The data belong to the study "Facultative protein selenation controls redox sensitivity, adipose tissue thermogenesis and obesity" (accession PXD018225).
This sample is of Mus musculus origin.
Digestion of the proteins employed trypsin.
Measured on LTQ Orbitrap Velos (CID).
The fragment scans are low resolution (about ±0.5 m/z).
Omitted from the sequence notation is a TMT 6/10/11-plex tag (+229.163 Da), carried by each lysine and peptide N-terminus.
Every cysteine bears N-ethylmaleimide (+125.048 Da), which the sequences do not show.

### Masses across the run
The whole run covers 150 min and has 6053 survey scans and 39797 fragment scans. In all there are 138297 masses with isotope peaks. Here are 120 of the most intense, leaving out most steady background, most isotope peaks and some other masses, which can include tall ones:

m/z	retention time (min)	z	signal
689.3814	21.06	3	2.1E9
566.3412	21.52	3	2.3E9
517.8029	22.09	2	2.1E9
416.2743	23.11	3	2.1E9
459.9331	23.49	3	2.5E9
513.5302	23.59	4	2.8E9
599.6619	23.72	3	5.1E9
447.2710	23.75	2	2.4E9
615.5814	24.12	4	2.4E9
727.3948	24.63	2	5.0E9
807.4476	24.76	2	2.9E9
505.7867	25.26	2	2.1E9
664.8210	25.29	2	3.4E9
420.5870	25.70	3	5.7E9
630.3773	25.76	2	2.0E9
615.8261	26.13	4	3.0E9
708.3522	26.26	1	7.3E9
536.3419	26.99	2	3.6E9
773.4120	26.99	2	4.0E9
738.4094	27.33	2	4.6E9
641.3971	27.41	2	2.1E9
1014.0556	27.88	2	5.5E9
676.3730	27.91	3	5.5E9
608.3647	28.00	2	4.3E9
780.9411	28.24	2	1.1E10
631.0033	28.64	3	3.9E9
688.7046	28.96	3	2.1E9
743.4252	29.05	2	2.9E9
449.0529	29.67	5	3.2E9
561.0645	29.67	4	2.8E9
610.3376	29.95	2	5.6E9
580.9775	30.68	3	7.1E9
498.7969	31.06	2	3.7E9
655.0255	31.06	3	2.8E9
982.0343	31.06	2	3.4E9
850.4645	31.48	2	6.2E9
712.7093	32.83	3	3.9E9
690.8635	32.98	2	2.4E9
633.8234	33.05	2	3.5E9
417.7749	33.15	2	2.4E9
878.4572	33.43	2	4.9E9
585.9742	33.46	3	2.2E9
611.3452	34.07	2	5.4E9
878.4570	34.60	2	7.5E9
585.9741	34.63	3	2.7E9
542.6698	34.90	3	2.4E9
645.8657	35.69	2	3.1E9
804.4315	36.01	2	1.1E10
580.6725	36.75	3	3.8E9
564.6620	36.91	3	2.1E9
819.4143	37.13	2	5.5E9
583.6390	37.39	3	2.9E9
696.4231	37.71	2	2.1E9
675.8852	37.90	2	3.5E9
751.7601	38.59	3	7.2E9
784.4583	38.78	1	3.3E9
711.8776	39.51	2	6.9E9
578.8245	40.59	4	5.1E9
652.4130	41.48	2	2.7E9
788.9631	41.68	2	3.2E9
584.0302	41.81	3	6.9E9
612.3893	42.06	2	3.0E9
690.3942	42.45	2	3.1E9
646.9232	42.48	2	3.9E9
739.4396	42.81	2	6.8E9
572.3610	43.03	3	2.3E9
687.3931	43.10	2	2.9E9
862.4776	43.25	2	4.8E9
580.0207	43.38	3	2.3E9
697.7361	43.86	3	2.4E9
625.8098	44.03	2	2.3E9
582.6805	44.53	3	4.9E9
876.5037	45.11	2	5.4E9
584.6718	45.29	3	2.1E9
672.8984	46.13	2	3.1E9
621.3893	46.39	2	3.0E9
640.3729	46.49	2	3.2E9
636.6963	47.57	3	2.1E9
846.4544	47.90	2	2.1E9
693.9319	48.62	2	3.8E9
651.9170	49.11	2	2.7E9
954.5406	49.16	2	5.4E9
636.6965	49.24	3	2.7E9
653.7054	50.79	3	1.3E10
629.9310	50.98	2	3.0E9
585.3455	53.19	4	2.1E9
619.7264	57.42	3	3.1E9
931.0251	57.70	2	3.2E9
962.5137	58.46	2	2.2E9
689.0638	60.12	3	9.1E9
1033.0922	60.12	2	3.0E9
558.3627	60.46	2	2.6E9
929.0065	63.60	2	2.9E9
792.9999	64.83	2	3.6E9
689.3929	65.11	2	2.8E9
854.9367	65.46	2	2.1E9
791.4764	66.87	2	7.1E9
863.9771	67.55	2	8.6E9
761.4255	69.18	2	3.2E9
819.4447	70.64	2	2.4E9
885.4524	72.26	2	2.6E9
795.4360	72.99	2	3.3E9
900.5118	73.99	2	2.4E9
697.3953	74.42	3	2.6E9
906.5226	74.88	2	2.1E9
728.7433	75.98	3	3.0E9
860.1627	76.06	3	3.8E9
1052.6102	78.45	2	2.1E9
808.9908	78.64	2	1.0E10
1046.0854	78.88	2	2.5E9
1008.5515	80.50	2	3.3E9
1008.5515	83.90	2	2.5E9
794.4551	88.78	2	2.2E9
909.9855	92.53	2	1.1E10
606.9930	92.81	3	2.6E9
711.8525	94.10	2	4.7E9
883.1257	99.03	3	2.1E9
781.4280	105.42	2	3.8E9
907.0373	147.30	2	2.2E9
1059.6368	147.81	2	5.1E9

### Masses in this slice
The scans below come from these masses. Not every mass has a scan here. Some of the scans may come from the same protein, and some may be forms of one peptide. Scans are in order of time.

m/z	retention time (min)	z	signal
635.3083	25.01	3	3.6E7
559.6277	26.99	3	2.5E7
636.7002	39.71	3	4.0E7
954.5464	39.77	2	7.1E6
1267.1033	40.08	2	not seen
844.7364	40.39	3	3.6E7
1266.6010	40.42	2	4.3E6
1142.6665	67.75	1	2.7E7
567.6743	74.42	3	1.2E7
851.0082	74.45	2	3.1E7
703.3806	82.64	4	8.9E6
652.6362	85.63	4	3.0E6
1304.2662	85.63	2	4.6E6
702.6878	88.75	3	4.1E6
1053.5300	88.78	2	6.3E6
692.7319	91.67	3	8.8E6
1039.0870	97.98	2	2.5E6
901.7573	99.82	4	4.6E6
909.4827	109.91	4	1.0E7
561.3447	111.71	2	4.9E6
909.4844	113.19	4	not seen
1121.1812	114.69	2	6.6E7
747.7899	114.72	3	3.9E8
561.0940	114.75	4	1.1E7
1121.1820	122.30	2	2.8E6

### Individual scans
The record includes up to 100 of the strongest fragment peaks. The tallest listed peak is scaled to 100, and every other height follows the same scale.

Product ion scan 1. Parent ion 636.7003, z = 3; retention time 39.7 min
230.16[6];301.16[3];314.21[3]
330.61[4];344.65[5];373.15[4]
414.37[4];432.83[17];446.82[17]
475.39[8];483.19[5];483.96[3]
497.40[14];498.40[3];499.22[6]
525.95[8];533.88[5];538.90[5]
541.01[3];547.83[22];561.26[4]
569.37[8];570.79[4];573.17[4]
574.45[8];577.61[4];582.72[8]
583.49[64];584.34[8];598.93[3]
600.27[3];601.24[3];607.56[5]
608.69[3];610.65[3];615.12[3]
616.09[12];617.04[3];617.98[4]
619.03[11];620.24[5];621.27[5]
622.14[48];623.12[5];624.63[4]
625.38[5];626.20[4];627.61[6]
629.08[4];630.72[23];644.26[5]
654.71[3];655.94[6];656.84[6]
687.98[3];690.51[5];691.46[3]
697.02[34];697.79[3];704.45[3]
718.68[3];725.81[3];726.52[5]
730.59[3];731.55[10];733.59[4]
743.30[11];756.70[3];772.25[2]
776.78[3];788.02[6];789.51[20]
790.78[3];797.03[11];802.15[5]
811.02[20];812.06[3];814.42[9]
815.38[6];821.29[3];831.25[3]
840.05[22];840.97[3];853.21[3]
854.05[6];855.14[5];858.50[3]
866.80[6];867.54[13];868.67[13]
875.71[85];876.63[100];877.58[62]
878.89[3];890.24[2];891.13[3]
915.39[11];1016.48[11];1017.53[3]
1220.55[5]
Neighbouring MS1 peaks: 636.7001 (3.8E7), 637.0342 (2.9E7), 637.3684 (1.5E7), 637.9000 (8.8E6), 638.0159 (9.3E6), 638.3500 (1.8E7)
Assignments: 644.26 is y4; 743.30 is y5 +V; 814.42 is y6 +A; 915.39 is y7 +T; 1016.48 is y8 +T; 1220.55 is y10 +GF; 789.51 is y11++ +K; 446.82 is b4++; 497.40 is b5++ +T; 547.83 is b6++ +T; 583.49 is b7++ +A; 697.02 is b9++ +VQ; 811.02 is b10++ +C; 867.54 is b11++ +L; 574.45 is b7-H2O++; 630.72 is prec-H2O+++; 815.38 is y6 13C; 1017.53 is y8 13C
Leading candidate: TKGFTTAVQCLR
Est. probability: 99%
From: 1-acyl-sn-glycerol-3-phosphate acyltransferase gamma (Agpat3, Q9D517)

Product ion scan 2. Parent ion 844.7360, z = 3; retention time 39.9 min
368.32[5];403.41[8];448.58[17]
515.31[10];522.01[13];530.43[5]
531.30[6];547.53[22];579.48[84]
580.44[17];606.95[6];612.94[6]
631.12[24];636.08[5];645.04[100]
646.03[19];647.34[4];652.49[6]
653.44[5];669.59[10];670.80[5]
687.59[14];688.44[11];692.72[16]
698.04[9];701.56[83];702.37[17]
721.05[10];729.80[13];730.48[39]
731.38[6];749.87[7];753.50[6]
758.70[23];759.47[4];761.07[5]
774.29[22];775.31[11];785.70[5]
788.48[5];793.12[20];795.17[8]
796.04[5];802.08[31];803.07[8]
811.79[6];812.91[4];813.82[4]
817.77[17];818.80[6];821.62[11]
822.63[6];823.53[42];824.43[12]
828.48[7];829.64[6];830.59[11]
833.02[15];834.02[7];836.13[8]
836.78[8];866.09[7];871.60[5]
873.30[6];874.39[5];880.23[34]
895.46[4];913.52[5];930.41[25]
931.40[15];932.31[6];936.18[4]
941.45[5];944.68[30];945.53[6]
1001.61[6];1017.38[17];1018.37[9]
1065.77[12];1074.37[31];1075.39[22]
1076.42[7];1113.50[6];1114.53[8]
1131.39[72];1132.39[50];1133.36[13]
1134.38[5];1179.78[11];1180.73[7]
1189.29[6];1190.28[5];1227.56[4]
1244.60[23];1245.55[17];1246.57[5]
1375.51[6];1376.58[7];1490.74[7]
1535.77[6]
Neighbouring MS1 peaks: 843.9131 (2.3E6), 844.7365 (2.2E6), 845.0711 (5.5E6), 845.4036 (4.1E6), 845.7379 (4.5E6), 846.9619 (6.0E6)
Assignments: 531.30 is y3 +QCR; 774.29 is y5 +EN; 873.30 is y6 +V; 930.41 is y7 +G; 1017.38 is y8 +S; 1074.37 is y9 +G; 1131.39 is y10 +G; 1244.60 is y11 +L; 1375.51 is y12 +M; 515.31 is b3 +TAI; 652.49 is b4 +H; 753.50 is b5 +T; 895.46 is b7 +AA; 522.01 is b8++ +M(ox); 579.48 is b9++ +D; 645.04 is b10++ +M; 701.56 is b11++ +L; 729.80 is b12++ +G; 758.70 is b13++ +G; 802.08 is b14++ +S; 830.59 is b15++ +G; 880.23 is b16++ +V; 944.68 is b17++ +E; 1001.61 is b18++ +N; 1179.78 is b20++ +QC; 721.05 is b12-H2O++; 793.12 is b14-H2O++; 821.62 is b15-H2O++; 1065.77 is b19++ or y19++; 775.31 is y5 13C; 931.40 is y7 13C; 1018.37 is y8 13C; 1075.39 is y9 13C; 1132.39 is y10 13C; 1245.55 is y11 13C
Leading candidate: TAIHTAAM(ox)DMLGGSGVENQCR
Est. probability: 99%
From: Hydroxysteroid dehydrogenase-like protein 2 (Hsdl2, Q2TPA8)

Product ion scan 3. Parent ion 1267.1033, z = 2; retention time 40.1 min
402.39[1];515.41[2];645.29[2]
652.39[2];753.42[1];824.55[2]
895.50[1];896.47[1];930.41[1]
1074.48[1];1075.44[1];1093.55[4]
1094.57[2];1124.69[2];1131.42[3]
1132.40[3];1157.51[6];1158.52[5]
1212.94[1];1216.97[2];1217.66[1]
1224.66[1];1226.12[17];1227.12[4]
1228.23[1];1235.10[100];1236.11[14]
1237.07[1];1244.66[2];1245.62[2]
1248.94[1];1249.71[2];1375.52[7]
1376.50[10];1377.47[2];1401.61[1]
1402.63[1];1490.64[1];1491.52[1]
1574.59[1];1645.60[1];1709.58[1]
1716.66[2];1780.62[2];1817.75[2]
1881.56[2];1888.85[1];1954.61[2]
Assignments: 930.41 is y7; 1074.48 is y9 +GS; 1131.42 is y10 +G; 1244.66 is y11 +L; 1375.52 is y12 +M; 515.41 is b3 +TAI; 1157.51 is b9; 1158.52 is b9 13C; 1245.62 is y11 13C
Leading candidate: TAIHTAAM(ox)DMLGGSGVENQCR at M+1
Est. probability: 98%
From: Hydroxysteroid dehydrogenase-like protein 2 (Hsdl2, Q2TPA8)

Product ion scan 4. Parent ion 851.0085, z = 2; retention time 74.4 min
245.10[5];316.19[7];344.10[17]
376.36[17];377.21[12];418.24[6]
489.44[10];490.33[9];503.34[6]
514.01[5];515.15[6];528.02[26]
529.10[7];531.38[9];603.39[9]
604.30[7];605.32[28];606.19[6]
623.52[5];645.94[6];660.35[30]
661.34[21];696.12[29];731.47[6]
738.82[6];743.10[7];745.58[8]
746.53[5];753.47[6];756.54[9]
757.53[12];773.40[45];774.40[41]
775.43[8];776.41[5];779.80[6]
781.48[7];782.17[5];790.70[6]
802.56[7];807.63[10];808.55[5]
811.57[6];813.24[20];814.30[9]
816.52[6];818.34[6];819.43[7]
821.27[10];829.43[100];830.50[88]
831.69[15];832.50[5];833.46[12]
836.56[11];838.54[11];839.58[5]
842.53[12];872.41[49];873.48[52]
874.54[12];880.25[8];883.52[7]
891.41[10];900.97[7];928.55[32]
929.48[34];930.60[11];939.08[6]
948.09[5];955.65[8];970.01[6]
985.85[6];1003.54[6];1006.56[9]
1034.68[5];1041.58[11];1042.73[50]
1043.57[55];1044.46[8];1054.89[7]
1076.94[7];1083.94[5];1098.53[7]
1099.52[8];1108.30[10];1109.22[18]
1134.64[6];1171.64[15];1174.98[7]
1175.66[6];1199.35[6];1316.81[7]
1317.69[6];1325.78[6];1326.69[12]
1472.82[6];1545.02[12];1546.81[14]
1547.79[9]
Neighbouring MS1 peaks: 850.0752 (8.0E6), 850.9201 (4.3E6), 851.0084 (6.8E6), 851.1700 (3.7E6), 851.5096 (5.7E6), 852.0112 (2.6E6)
Assignments: 376.36 is y1 +K; 489.44 is y2 +I; 603.39 is y3 +N; 829.43 is y5 +PE; 928.55 is y6 +V; 1041.58 is y7 +I; 418.24 is b2 +GM; 531.38 is b3 +L; 660.35 is b4 +E; 773.40 is b5 +I; 872.41 is b6 +V; 1098.53 is b8 +PE; 1325.78 is b10 +NI; 503.34 is a3
Leading candidate: GMLEIVPENIK
Est. probability: 99%
From: Nuclear receptor corepressor 1 (Ncor1, Q60974)

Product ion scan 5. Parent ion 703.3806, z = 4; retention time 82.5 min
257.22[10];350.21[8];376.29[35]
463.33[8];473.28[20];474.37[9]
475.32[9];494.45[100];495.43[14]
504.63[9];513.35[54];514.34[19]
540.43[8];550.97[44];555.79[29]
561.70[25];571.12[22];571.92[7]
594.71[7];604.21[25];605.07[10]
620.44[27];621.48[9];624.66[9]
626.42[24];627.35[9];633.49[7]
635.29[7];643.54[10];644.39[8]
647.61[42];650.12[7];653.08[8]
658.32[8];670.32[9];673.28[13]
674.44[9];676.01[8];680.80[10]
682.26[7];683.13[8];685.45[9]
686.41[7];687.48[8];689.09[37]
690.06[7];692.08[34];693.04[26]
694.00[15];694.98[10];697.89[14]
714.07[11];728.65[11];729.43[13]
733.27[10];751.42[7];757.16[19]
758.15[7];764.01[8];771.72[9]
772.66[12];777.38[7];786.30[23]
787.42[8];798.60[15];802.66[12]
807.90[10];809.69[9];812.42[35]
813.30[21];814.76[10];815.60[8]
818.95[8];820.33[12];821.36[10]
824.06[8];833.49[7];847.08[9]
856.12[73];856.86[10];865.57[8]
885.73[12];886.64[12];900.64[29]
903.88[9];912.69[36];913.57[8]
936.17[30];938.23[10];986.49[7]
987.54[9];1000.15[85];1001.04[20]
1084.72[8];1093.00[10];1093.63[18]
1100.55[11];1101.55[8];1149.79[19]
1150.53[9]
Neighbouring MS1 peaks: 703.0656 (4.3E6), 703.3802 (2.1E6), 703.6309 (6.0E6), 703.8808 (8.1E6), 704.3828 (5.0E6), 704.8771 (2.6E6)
Assignments: 376.29 is y1 +K; 513.35 is y2 +H; 626.42 is y3 +L; 812.42 is y4 +W; 650.12 is y9++; 856.12 is y13++; 912.69 is y14++ +I; 987.54 is b6; 494.45 is b6++; 1100.55 is b7 +I; 550.97 is b7++; 757.16 is b11++; 900.64 is b14++ +T(fo)SA; 936.17 is b15++ +A; 1000.15 is b16++ +Q; 1093.00 is b17++ +W; 1149.79 is b18++ +L; 514.34 is y2 13C; 627.35 is y3 13C; 813.30 is y4 13C; 1101.55 is b7 13C
Leading candidate: RFPLEDIPADET(fo)SAAQWLHK
Est. probability: 60%
Other possibilities: RFPLEDIPADETS(fo)AAQWLHK (prob. 25%)
From: 1-acyl-sn-glycerol-3-phosphate acyltransferase gamma (Agpat3, Q9D517)

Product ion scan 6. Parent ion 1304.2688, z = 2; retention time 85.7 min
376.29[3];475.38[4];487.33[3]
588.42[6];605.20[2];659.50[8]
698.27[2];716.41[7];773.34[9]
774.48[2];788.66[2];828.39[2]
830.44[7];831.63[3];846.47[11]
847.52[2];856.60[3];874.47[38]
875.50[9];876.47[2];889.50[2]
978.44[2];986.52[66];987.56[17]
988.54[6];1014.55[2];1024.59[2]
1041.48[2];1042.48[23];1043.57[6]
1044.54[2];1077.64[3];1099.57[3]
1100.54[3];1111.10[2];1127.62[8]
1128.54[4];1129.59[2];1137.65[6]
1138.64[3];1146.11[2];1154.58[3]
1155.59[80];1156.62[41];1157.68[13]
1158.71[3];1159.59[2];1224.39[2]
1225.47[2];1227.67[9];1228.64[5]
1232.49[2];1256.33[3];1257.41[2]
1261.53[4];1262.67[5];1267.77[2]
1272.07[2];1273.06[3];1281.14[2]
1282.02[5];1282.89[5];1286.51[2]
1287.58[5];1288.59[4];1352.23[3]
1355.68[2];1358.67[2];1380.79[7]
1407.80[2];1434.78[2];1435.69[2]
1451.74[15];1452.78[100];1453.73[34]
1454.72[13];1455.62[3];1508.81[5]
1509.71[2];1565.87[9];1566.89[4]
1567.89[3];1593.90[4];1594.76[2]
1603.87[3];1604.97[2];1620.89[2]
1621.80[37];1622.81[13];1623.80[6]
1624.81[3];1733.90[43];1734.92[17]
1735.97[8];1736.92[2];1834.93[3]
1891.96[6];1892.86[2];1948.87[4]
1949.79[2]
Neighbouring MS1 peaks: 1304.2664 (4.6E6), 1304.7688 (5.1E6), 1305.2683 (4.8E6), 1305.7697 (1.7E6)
Assignments: 376.29 is y1 +K; 475.38 is y2 +V; 659.50 is y4 +AL; 889.50 is y6 +TE; 986.52 is y7 +P; 1099.57 is y8 +I; 1227.67 is y10 +AG; 1452.78 is y12 +PQ; 1565.87 is y13 +L; 1733.90 is y15 +PA; 1834.93 is y16 +T; 1891.96 is y17 +G; 487.33 is b3 +GSI; 716.41 is b5 +TQ; 773.34 is b6 +G; 874.47 is b7 +T; 1042.48 is b9 +PA; 1155.59 is b10 +L; 1380.79 is b12 +PQ; 1451.74 is b13 +A; 1508.81 is b14 +G; 1621.80 is b15 +I; 1948.87 is b18 +PTE; 1435.69 is y12-NH3; 698.27 is b5-H2O; 1024.59 is b9-H2O; 1137.65 is b10-H2O; 1603.87 is b15-H2O; 846.47 is a7; 1014.55 is a9; 1127.62 is a10; 1593.90 is a15; 774.48 is b6 13C; 875.50 is b7 13C; 987.56 is y7 13C; 1043.57 is b9 13C; 1228.64 is y10 13C; 1453.73 is y12 13C; 1509.71 is b14 13C; 1566.89 is y13 13C; 1604.97 is b15-H2O 13C; 1622.81 is b15 13C; 1734.92 is y15 13C; 1892.86 is y17 13C; 1949.79 is b18 13C
Leading candidate: GSITQGTPALPQAGIPTEALVK
Est. probability: 99%
From: Nuclear receptor corepressor 1 (Ncor1, Q60974)

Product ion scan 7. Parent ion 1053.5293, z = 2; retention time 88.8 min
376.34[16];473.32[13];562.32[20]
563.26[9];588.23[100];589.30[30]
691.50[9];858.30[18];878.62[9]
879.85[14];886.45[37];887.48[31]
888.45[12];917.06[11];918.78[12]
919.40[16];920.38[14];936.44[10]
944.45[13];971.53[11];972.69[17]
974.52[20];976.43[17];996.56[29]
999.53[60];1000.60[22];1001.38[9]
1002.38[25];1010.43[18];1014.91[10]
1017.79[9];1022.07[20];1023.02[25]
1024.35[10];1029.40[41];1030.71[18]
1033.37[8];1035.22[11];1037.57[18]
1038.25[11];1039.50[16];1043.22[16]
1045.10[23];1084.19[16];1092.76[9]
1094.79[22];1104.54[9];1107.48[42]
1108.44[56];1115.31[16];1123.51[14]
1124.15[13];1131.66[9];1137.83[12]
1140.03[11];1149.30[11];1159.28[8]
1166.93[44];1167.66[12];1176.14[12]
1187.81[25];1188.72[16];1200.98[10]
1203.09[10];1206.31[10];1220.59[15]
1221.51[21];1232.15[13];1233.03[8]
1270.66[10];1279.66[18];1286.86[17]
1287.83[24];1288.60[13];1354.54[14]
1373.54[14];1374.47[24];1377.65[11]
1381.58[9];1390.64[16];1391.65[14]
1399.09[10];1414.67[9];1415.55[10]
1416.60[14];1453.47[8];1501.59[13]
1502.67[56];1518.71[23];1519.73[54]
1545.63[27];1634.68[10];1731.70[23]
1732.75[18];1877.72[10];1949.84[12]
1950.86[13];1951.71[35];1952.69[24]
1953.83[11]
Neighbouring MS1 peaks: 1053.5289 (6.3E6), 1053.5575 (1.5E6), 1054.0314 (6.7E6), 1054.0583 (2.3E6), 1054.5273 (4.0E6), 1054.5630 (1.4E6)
Assignments: 376.34 is y1 +K; 562.32 is y3 +GE; 691.50 is y4 +E; 919.40 is y5 +C; 1107.48 is y7 +GM; 1220.59 is y8 +L; 1390.64 is y10 +GL; 1518.71 is y11 +Q; 473.32 is b2 +GW; 588.23 is b3 +D; 886.45 is b6 +QGL; 999.53 is b7 +L; 1415.55 is b10 +GMC; 1039.50 is b8-NH3; 971.53 is a7; 563.26 is y3 13C; 589.30 is b3 13C; 1000.60 is b7 13C; 1391.65 is y10 13C
Leading candidate: GWDQGLLGMCEGEK
Est. probability: 99%
From: Peptidyl-prolyl cis-trans isomerase FKBP2 (Fkbp2, P45878)

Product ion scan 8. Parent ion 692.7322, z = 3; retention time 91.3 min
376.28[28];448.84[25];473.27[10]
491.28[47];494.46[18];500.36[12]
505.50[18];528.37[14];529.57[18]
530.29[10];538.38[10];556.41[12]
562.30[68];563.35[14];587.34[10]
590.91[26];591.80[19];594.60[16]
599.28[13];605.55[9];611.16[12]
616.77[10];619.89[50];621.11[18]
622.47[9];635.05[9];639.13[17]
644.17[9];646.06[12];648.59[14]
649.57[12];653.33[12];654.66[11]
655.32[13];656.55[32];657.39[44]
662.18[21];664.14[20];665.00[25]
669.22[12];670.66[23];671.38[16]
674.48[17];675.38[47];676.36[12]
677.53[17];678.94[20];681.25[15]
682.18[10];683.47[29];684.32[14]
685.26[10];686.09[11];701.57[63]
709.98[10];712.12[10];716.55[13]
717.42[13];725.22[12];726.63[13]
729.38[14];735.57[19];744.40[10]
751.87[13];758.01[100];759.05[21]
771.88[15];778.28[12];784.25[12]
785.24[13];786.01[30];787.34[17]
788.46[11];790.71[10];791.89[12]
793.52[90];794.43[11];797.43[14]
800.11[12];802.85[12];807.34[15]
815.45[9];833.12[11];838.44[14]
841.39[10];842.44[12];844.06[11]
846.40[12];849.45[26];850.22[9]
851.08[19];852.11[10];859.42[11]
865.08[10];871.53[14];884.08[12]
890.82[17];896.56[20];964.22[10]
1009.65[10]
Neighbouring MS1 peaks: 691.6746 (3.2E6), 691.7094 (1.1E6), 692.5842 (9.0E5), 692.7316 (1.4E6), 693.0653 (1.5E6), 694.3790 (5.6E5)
Assignments: 376.28 is y1 +K; 491.28 is y2 +D; 562.30 is y3 +A; 675.38 is y4 +L; 838.44 is y5 +Y; 590.91 is y8++ +LND; 797.43 is b6; 896.56 is b7 +V; 448.84 is b7++; 1009.65 is b8 +L; 505.50 is b8++; 619.89 is b10++ +ND; 701.57 is b11++ +Y; 758.01 is b12++ +L; 793.52 is b13++ +A; 851.08 is b14++ +D; 657.39 is y4-H2O; 563.35 is y3 13C; 676.36 is y4 13C
Leading candidate: TPAGLQVLNDYLADK
Est. probability: 99%
From: Elongation factor 1-beta (Eef1b, O70251)

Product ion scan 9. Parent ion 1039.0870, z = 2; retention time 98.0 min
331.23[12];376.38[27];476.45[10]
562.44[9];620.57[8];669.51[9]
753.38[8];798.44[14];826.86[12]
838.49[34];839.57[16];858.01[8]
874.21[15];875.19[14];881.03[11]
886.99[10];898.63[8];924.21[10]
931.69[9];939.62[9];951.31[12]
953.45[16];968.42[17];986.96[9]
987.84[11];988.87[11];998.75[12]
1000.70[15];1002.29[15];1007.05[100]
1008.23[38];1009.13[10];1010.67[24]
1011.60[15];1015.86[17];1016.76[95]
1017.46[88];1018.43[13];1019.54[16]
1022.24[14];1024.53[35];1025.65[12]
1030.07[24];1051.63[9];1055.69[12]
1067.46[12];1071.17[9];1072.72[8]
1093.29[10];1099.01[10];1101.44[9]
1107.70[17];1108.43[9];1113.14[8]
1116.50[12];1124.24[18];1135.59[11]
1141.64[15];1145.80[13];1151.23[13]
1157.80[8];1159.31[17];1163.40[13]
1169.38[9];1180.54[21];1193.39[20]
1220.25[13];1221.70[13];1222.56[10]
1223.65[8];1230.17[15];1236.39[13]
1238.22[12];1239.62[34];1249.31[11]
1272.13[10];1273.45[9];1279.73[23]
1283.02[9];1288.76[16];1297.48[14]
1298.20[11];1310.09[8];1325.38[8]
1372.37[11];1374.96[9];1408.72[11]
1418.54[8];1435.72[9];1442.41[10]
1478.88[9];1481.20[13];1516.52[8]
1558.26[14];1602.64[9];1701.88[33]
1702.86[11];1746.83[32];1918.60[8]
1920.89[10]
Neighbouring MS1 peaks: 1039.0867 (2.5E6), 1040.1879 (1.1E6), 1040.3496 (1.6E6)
Compared with scan 8, this peptide measures about 0.98 Da heavier. Shared peaks include scan 8's y1, y3 and y5.
Assignments: 376.38 is y1 +K; 562.44 is y3 +AD; 838.49 is y5 +YL; 953.45 is y6 +D; 1067.46 is y7 +N; 1180.54 is y8 +L; 1279.73 is y9 +V; 1408.72 is y10 +Q(deam); 1746.83 is y14; 874.21 is y14++; 331.23 is b1 +T; 669.51 is b5; 798.44 is b6 +Q(deam); 1010.67 is b8 +VL; 1239.62 is b10 +ND; 1701.88 is b14; 1221.70 is b10-H2O; 1030.07 is prec-H2O++; 839.57 is y5 13C; 1011.60 is b8 13C; 1222.56 is b10-H2O 13C; 1702.86 is b14 13C
Leading candidate: TPAGLQ(deam)VLNDYLADK
Est. probability: 99%
From: Elongation factor 1-beta (Eef1b, O70251)

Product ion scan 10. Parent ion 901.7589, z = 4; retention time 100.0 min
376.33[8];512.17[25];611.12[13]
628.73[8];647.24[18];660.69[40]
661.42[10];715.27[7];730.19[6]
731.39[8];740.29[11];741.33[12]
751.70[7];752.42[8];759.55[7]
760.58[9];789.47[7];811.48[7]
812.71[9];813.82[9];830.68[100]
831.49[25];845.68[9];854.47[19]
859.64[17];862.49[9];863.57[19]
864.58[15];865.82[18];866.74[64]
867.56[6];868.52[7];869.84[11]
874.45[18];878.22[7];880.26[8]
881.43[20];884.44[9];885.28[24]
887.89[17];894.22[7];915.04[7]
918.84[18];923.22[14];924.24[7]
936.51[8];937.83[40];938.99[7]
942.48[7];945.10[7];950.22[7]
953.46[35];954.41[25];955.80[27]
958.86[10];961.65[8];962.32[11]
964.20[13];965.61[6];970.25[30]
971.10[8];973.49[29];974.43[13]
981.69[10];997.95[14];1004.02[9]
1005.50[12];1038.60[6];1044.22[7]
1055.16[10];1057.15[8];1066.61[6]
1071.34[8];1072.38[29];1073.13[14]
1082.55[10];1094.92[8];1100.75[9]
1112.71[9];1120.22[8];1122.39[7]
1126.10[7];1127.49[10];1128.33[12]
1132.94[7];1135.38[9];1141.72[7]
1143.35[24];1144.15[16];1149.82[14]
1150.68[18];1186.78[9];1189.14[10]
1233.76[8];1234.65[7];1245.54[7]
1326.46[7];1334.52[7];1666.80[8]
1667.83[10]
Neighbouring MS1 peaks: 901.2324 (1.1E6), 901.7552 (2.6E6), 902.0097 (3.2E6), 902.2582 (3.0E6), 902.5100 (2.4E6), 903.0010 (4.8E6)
Assignments: 376.33 is y1 +K; 863.57 is y5; 611.12 is y6++ +K; 660.69 is y7++ +V; 830.68 is y10++ +PQD; 970.25 is y13++ +HAA; 647.24 is y13+++; 1072.38 is y15++ +GF; 715.27 is y15+++; 1326.46 is y20++; 955.80 is y22+++ +NV; 740.29 is b4; 854.47 is b5 +N; 953.46 is b6 +V; 937.83 is b15++; 973.49 is b16++ +A; 1143.35 is b19++ +PQD; 936.51 is b6-NH3; 964.20 is b16-H2O++; 954.41 is b6 13C
Leading candidate: FFTDNVPALVQGFHAAPQDVKPNYLK
Est. probability: 90%
From: MMS19 nucleotide excision repair protein homolog (Mms19, Q9D071)

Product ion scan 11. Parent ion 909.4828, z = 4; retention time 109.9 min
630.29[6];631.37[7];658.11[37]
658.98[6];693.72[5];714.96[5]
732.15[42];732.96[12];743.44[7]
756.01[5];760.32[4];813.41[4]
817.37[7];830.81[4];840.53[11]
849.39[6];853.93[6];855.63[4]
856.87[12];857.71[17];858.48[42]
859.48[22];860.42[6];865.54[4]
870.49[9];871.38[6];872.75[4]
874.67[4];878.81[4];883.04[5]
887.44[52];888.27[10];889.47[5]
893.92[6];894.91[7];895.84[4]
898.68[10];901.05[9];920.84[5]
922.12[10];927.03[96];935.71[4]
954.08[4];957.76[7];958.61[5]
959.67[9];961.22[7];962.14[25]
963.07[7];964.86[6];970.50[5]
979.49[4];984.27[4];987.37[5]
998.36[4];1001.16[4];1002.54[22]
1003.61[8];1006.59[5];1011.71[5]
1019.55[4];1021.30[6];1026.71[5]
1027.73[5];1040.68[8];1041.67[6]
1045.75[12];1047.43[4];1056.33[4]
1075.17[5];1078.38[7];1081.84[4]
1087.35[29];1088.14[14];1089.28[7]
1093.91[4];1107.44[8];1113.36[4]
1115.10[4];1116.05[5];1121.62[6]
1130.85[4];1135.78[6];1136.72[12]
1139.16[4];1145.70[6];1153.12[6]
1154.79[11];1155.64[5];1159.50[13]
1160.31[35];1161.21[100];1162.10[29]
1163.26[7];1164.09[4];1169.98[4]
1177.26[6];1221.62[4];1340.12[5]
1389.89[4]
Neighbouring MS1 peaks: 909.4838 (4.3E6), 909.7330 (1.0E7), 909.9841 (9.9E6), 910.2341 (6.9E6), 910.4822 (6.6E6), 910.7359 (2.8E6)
Assignments: 631.37 is y4; 760.32 is y5 +E; 732.15 is y9++; 962.14 is y13++; 1161.21 is y16++ +PWD; 743.44 is b5; 858.48 is b6 +D; 658.11 is b8++ +VK; 856.87 is b11++ +PWD; 1087.35 is b15++; 840.53 is b6-H2O; 1002.54 is b20+++ or y20+++; 859.48 is b6 13C
Leading candidate: SSILLDVKPWDDETDMTKLEECVR
Est. probability: 98%
From: Elongation factor 1-beta (Eef1b, O70251)

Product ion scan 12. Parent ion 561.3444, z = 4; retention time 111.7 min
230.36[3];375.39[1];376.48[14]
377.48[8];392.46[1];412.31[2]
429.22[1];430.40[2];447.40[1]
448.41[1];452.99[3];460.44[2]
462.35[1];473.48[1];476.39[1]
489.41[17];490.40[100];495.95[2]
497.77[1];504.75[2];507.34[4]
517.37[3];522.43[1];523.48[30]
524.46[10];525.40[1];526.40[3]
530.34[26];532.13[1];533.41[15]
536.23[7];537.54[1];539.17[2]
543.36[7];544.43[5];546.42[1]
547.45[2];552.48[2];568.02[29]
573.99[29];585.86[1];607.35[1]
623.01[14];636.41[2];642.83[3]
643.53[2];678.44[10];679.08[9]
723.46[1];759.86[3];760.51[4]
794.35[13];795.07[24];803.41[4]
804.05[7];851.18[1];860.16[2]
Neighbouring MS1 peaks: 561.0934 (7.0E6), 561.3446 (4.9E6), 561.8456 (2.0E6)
Assignments: 376.48 is y1 +K; 523.48 is y2 +F; 642.83 is b8++; 678.44 is b9++ +A; 759.86 is b10++ +Y; 803.41 is b11++ +S; 860.16 is b12++ +I; 794.35 is b11-H2O++; 524.46 is y2 13C
Leading candidate: KVDIIADAAYSIFK at M+1
Est. probability: 99%
From: Hydroxysteroid dehydrogenase-like protein 2 (Hsdl2, Q2TPA8)

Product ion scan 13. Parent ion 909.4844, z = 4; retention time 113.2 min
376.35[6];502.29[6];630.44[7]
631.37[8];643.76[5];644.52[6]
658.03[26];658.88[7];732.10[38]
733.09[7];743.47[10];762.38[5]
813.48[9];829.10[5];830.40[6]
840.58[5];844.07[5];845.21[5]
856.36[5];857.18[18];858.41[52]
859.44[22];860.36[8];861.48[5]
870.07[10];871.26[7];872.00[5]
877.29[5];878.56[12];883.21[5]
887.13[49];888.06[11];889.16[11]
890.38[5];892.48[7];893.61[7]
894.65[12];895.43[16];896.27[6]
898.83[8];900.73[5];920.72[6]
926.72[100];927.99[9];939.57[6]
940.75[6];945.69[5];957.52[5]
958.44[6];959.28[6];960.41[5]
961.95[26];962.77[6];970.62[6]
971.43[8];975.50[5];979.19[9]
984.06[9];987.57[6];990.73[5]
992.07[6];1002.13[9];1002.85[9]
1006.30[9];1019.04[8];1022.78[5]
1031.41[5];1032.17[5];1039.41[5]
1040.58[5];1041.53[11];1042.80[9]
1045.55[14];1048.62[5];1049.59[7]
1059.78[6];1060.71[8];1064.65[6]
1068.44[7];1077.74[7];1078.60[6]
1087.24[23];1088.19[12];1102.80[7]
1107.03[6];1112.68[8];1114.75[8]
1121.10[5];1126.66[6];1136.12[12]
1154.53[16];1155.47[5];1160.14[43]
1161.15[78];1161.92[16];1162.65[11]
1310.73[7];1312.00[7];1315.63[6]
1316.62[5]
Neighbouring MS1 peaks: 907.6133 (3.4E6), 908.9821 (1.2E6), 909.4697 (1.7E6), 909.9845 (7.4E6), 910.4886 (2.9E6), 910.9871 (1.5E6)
Same precursor as scan 11, but 3 min later. Shared peaks include scan 11's b6, b8++, b11++, b15++, y4, y9++, y13++ and y16++.
Assignments: 502.29 is y3 +CVR; 631.37 is y4 +E; 732.10 is y9++; 961.95 is y13++; 1112.68 is y15++ +WD; 1161.15 is y16++ +P; 926.72 is y18+++ +VK; 1002.85 is y20+++ +LD; 630.44 is b4; 743.47 is b5 +L; 858.41 is b6 +D; 957.52 is b7 +V; 658.03 is b8++ +K; 857.18 is b11++ +PWD; 979.19 is b13++ +DE; 1087.24 is b15++ +TD; 1045.55 is b21+++; 1154.53 is b23+++ +CV; 895.43 is y12-H2O++; 939.57 is b7-H2O; 859.44 is b6 13C
Leading candidate: SSILLDVKPWDDETDMTKLEECVR
Est. probability: 99%
From: Elongation factor 1-beta (Eef1b, O70251)

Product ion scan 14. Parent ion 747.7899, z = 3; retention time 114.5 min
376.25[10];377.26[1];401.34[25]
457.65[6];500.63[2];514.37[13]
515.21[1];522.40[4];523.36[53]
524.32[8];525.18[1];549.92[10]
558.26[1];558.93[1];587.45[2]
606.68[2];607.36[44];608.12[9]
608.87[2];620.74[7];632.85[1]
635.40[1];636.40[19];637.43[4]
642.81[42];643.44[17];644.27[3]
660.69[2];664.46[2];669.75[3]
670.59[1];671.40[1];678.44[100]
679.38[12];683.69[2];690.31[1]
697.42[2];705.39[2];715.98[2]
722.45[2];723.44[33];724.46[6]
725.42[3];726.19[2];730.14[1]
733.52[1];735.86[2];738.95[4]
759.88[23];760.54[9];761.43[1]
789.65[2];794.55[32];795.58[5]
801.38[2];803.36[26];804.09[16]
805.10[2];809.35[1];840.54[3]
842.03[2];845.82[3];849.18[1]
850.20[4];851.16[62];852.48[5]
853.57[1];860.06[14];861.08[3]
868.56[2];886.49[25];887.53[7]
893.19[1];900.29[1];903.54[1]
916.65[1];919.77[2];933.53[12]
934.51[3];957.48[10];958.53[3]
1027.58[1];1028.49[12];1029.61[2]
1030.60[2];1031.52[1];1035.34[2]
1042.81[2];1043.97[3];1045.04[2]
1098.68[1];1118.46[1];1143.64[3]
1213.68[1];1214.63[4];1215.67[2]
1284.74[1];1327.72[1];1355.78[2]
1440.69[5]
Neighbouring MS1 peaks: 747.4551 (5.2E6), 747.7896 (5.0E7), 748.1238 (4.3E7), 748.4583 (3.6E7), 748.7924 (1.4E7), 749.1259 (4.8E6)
Assignments: 376.25 is y1 +K; 523.36 is y2 +F; 636.40 is y3 +I; 723.44 is y4 +S; 886.49 is y5 +Y; 957.48 is y6 +A; 1028.49 is y7 +A; 1143.64 is y8 +D; 1214.63 is y9 +A; 664.46 is y10++ +I; 1440.69 is y11 +I; 401.34 is b3++ +KVD; 514.37 is b5++ +II; 549.92 is b6++ +A; 607.36 is b7++ +D; 642.81 is b8++ +A; 1355.78 is b9 +A; 678.44 is b9++; 759.88 is b10++ +Y; 803.36 is b11++ +S; 860.06 is b12++ +I; 933.53 is b13++ +F; 868.56 is y5-H2O; 794.55 is b11-H2O++; 851.16 is b12-H2O++; 377.26 is y1 13C; 524.32 is y2 13C; 637.43 is y3 13C; 724.46 is y4 13C; 887.53 is y5 13C; 958.53 is y6 13C; 1029.61 is y7 13C; 1215.67 is y9 13C
Leading candidate: KVDIIADAAYSIFK
Est. probability: 99%
From: Hydroxysteroid dehydrogenase-like protein 2 (Hsdl2, Q2TPA8)

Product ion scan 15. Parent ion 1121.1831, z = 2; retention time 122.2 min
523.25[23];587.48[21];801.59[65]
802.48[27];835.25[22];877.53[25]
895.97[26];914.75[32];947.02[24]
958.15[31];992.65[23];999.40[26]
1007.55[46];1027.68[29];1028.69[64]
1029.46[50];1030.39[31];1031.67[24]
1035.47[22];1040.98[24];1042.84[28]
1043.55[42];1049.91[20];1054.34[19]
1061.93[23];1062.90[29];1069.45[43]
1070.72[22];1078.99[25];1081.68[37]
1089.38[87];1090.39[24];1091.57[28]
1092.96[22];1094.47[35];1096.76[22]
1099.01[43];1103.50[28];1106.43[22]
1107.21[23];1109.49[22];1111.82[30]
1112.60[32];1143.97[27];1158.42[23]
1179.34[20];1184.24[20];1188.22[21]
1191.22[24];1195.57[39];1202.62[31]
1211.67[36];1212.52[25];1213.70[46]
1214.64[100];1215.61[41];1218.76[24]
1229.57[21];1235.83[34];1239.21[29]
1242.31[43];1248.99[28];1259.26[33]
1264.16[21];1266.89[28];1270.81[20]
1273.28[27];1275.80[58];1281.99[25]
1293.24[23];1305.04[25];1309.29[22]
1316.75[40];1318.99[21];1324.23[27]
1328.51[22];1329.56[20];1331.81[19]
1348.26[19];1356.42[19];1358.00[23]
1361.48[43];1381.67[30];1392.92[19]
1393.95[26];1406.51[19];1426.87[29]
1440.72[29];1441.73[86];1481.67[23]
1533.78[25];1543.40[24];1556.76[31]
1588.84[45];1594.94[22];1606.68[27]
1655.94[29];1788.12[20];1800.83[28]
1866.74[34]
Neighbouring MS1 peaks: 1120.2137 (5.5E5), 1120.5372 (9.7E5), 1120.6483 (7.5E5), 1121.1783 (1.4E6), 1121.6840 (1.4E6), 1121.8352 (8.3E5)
Same neutral mass as scan 14, at another charge, but 8 min later. The peaks in common include scan 14's y2, y7, y9 and y11.
Assignments: 523.25 is y2 +FK; 1028.69 is y7; 1214.64 is y9 +AD; 1440.72 is y11 +II; 587.48 is b1 +K; 801.59 is b3 +VD; 914.75 is b4 +I; 1027.68 is b5 +I; 1099.01 is b6 +A; 1213.70 is b7 +D; 1081.68 is b6-NH3; 1266.89 is b8-H2O; 1070.72 is a6; 1112.60 is prec-H2O++; 802.48 is b3 13C; 1215.61 is y9 13C
Leading candidate: KVDIIADAAYSIFK
Est. probability: 99%
From: Hydroxysteroid dehydrogenase-like protein 2 (Hsdl2, Q2TPA8)

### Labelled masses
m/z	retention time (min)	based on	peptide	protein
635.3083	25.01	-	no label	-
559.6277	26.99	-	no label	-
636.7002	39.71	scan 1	TKGFTTAVQCLR	Agpat3
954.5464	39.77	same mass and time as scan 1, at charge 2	TKGFTTAVQCLR	Agpat3
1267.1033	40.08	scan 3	TAIHTAAM(ox)DMLGGSGVENQCR at M+1	Hsdl2
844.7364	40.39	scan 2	TAIHTAAM(ox)DMLGGSGVENQCR	Hsdl2
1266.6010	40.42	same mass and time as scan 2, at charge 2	TAIHTAAM(ox)DMLGGSGVENQCR	Hsdl2
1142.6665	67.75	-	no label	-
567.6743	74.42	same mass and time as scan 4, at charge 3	GMLEIVPENIK	Ncor1
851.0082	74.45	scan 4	GMLEIVPENIK	Ncor1
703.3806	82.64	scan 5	RFPLEDIPADET(fo)SAAQWLHK (site uncertain)	Agpat3
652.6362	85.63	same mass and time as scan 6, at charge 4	GSITQGTPALPQAGIPTEALVK	Ncor1
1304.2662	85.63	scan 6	GSITQGTPALPQAGIPTEALVK	Ncor1
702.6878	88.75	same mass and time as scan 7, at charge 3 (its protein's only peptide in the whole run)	GWDQGLLGMCEGEK	Fkbp2 (rests on one peptide)
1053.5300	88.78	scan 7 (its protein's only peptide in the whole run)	GWDQGLLGMCEGEK	Fkbp2 (rests on one peptide)
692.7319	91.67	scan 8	TPAGLQVLNDYLADK	Eef1b
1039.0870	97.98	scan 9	TPAGLQ(deam)VLNDYLADK	Eef1b
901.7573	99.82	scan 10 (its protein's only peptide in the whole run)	FFTDNVPALVQGFHAAPQDVKPNYLK	Mms19 (rests on one peptide)
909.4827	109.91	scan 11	SSILLDVKPWDDETDMTKLEECVR	Eef1b
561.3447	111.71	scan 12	KVDIIADAAYSIFK at M+1	Hsdl2
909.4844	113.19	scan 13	SSILLDVKPWDDETDMTKLEECVR	Eef1b
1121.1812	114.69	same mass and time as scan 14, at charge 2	KVDIIADAAYSIFK	Hsdl2
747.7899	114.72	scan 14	KVDIIADAAYSIFK	Hsdl2
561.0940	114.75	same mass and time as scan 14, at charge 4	KVDIIADAAYSIFK	Hsdl2
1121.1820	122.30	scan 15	KVDIIADAAYSIFK	Hsdl2

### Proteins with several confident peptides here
- Scans 1 and 5: 2 peptides of 1-acyl-sn-glycerol-3-phosphate acyltransferase gamma (Agpat3, Q9D517). These scans cover residues 208-219 and 257-276 of its 376 residues.
- Scans 2, 3, 12, 14 and 15: 2 peptides of Hydroxysteroid dehydrogenase-like protein 2 (Hsdl2, Q2TPA8). These scans cover residues 199-233 of its 490 residues.
- Scans 4 and 6: 2 peptides of Nuclear receptor corepressor 1 (Ncor1, Q60974). These scans cover residues 1174-1195 and 1427-1437 of its 2453 residues.
- Scans 8, 9, 11 and 13: 2 peptides of Elongation factor 1-beta (Eef1b, O70251). These scans cover residues 8-22 and 140-163 of its 225 residues.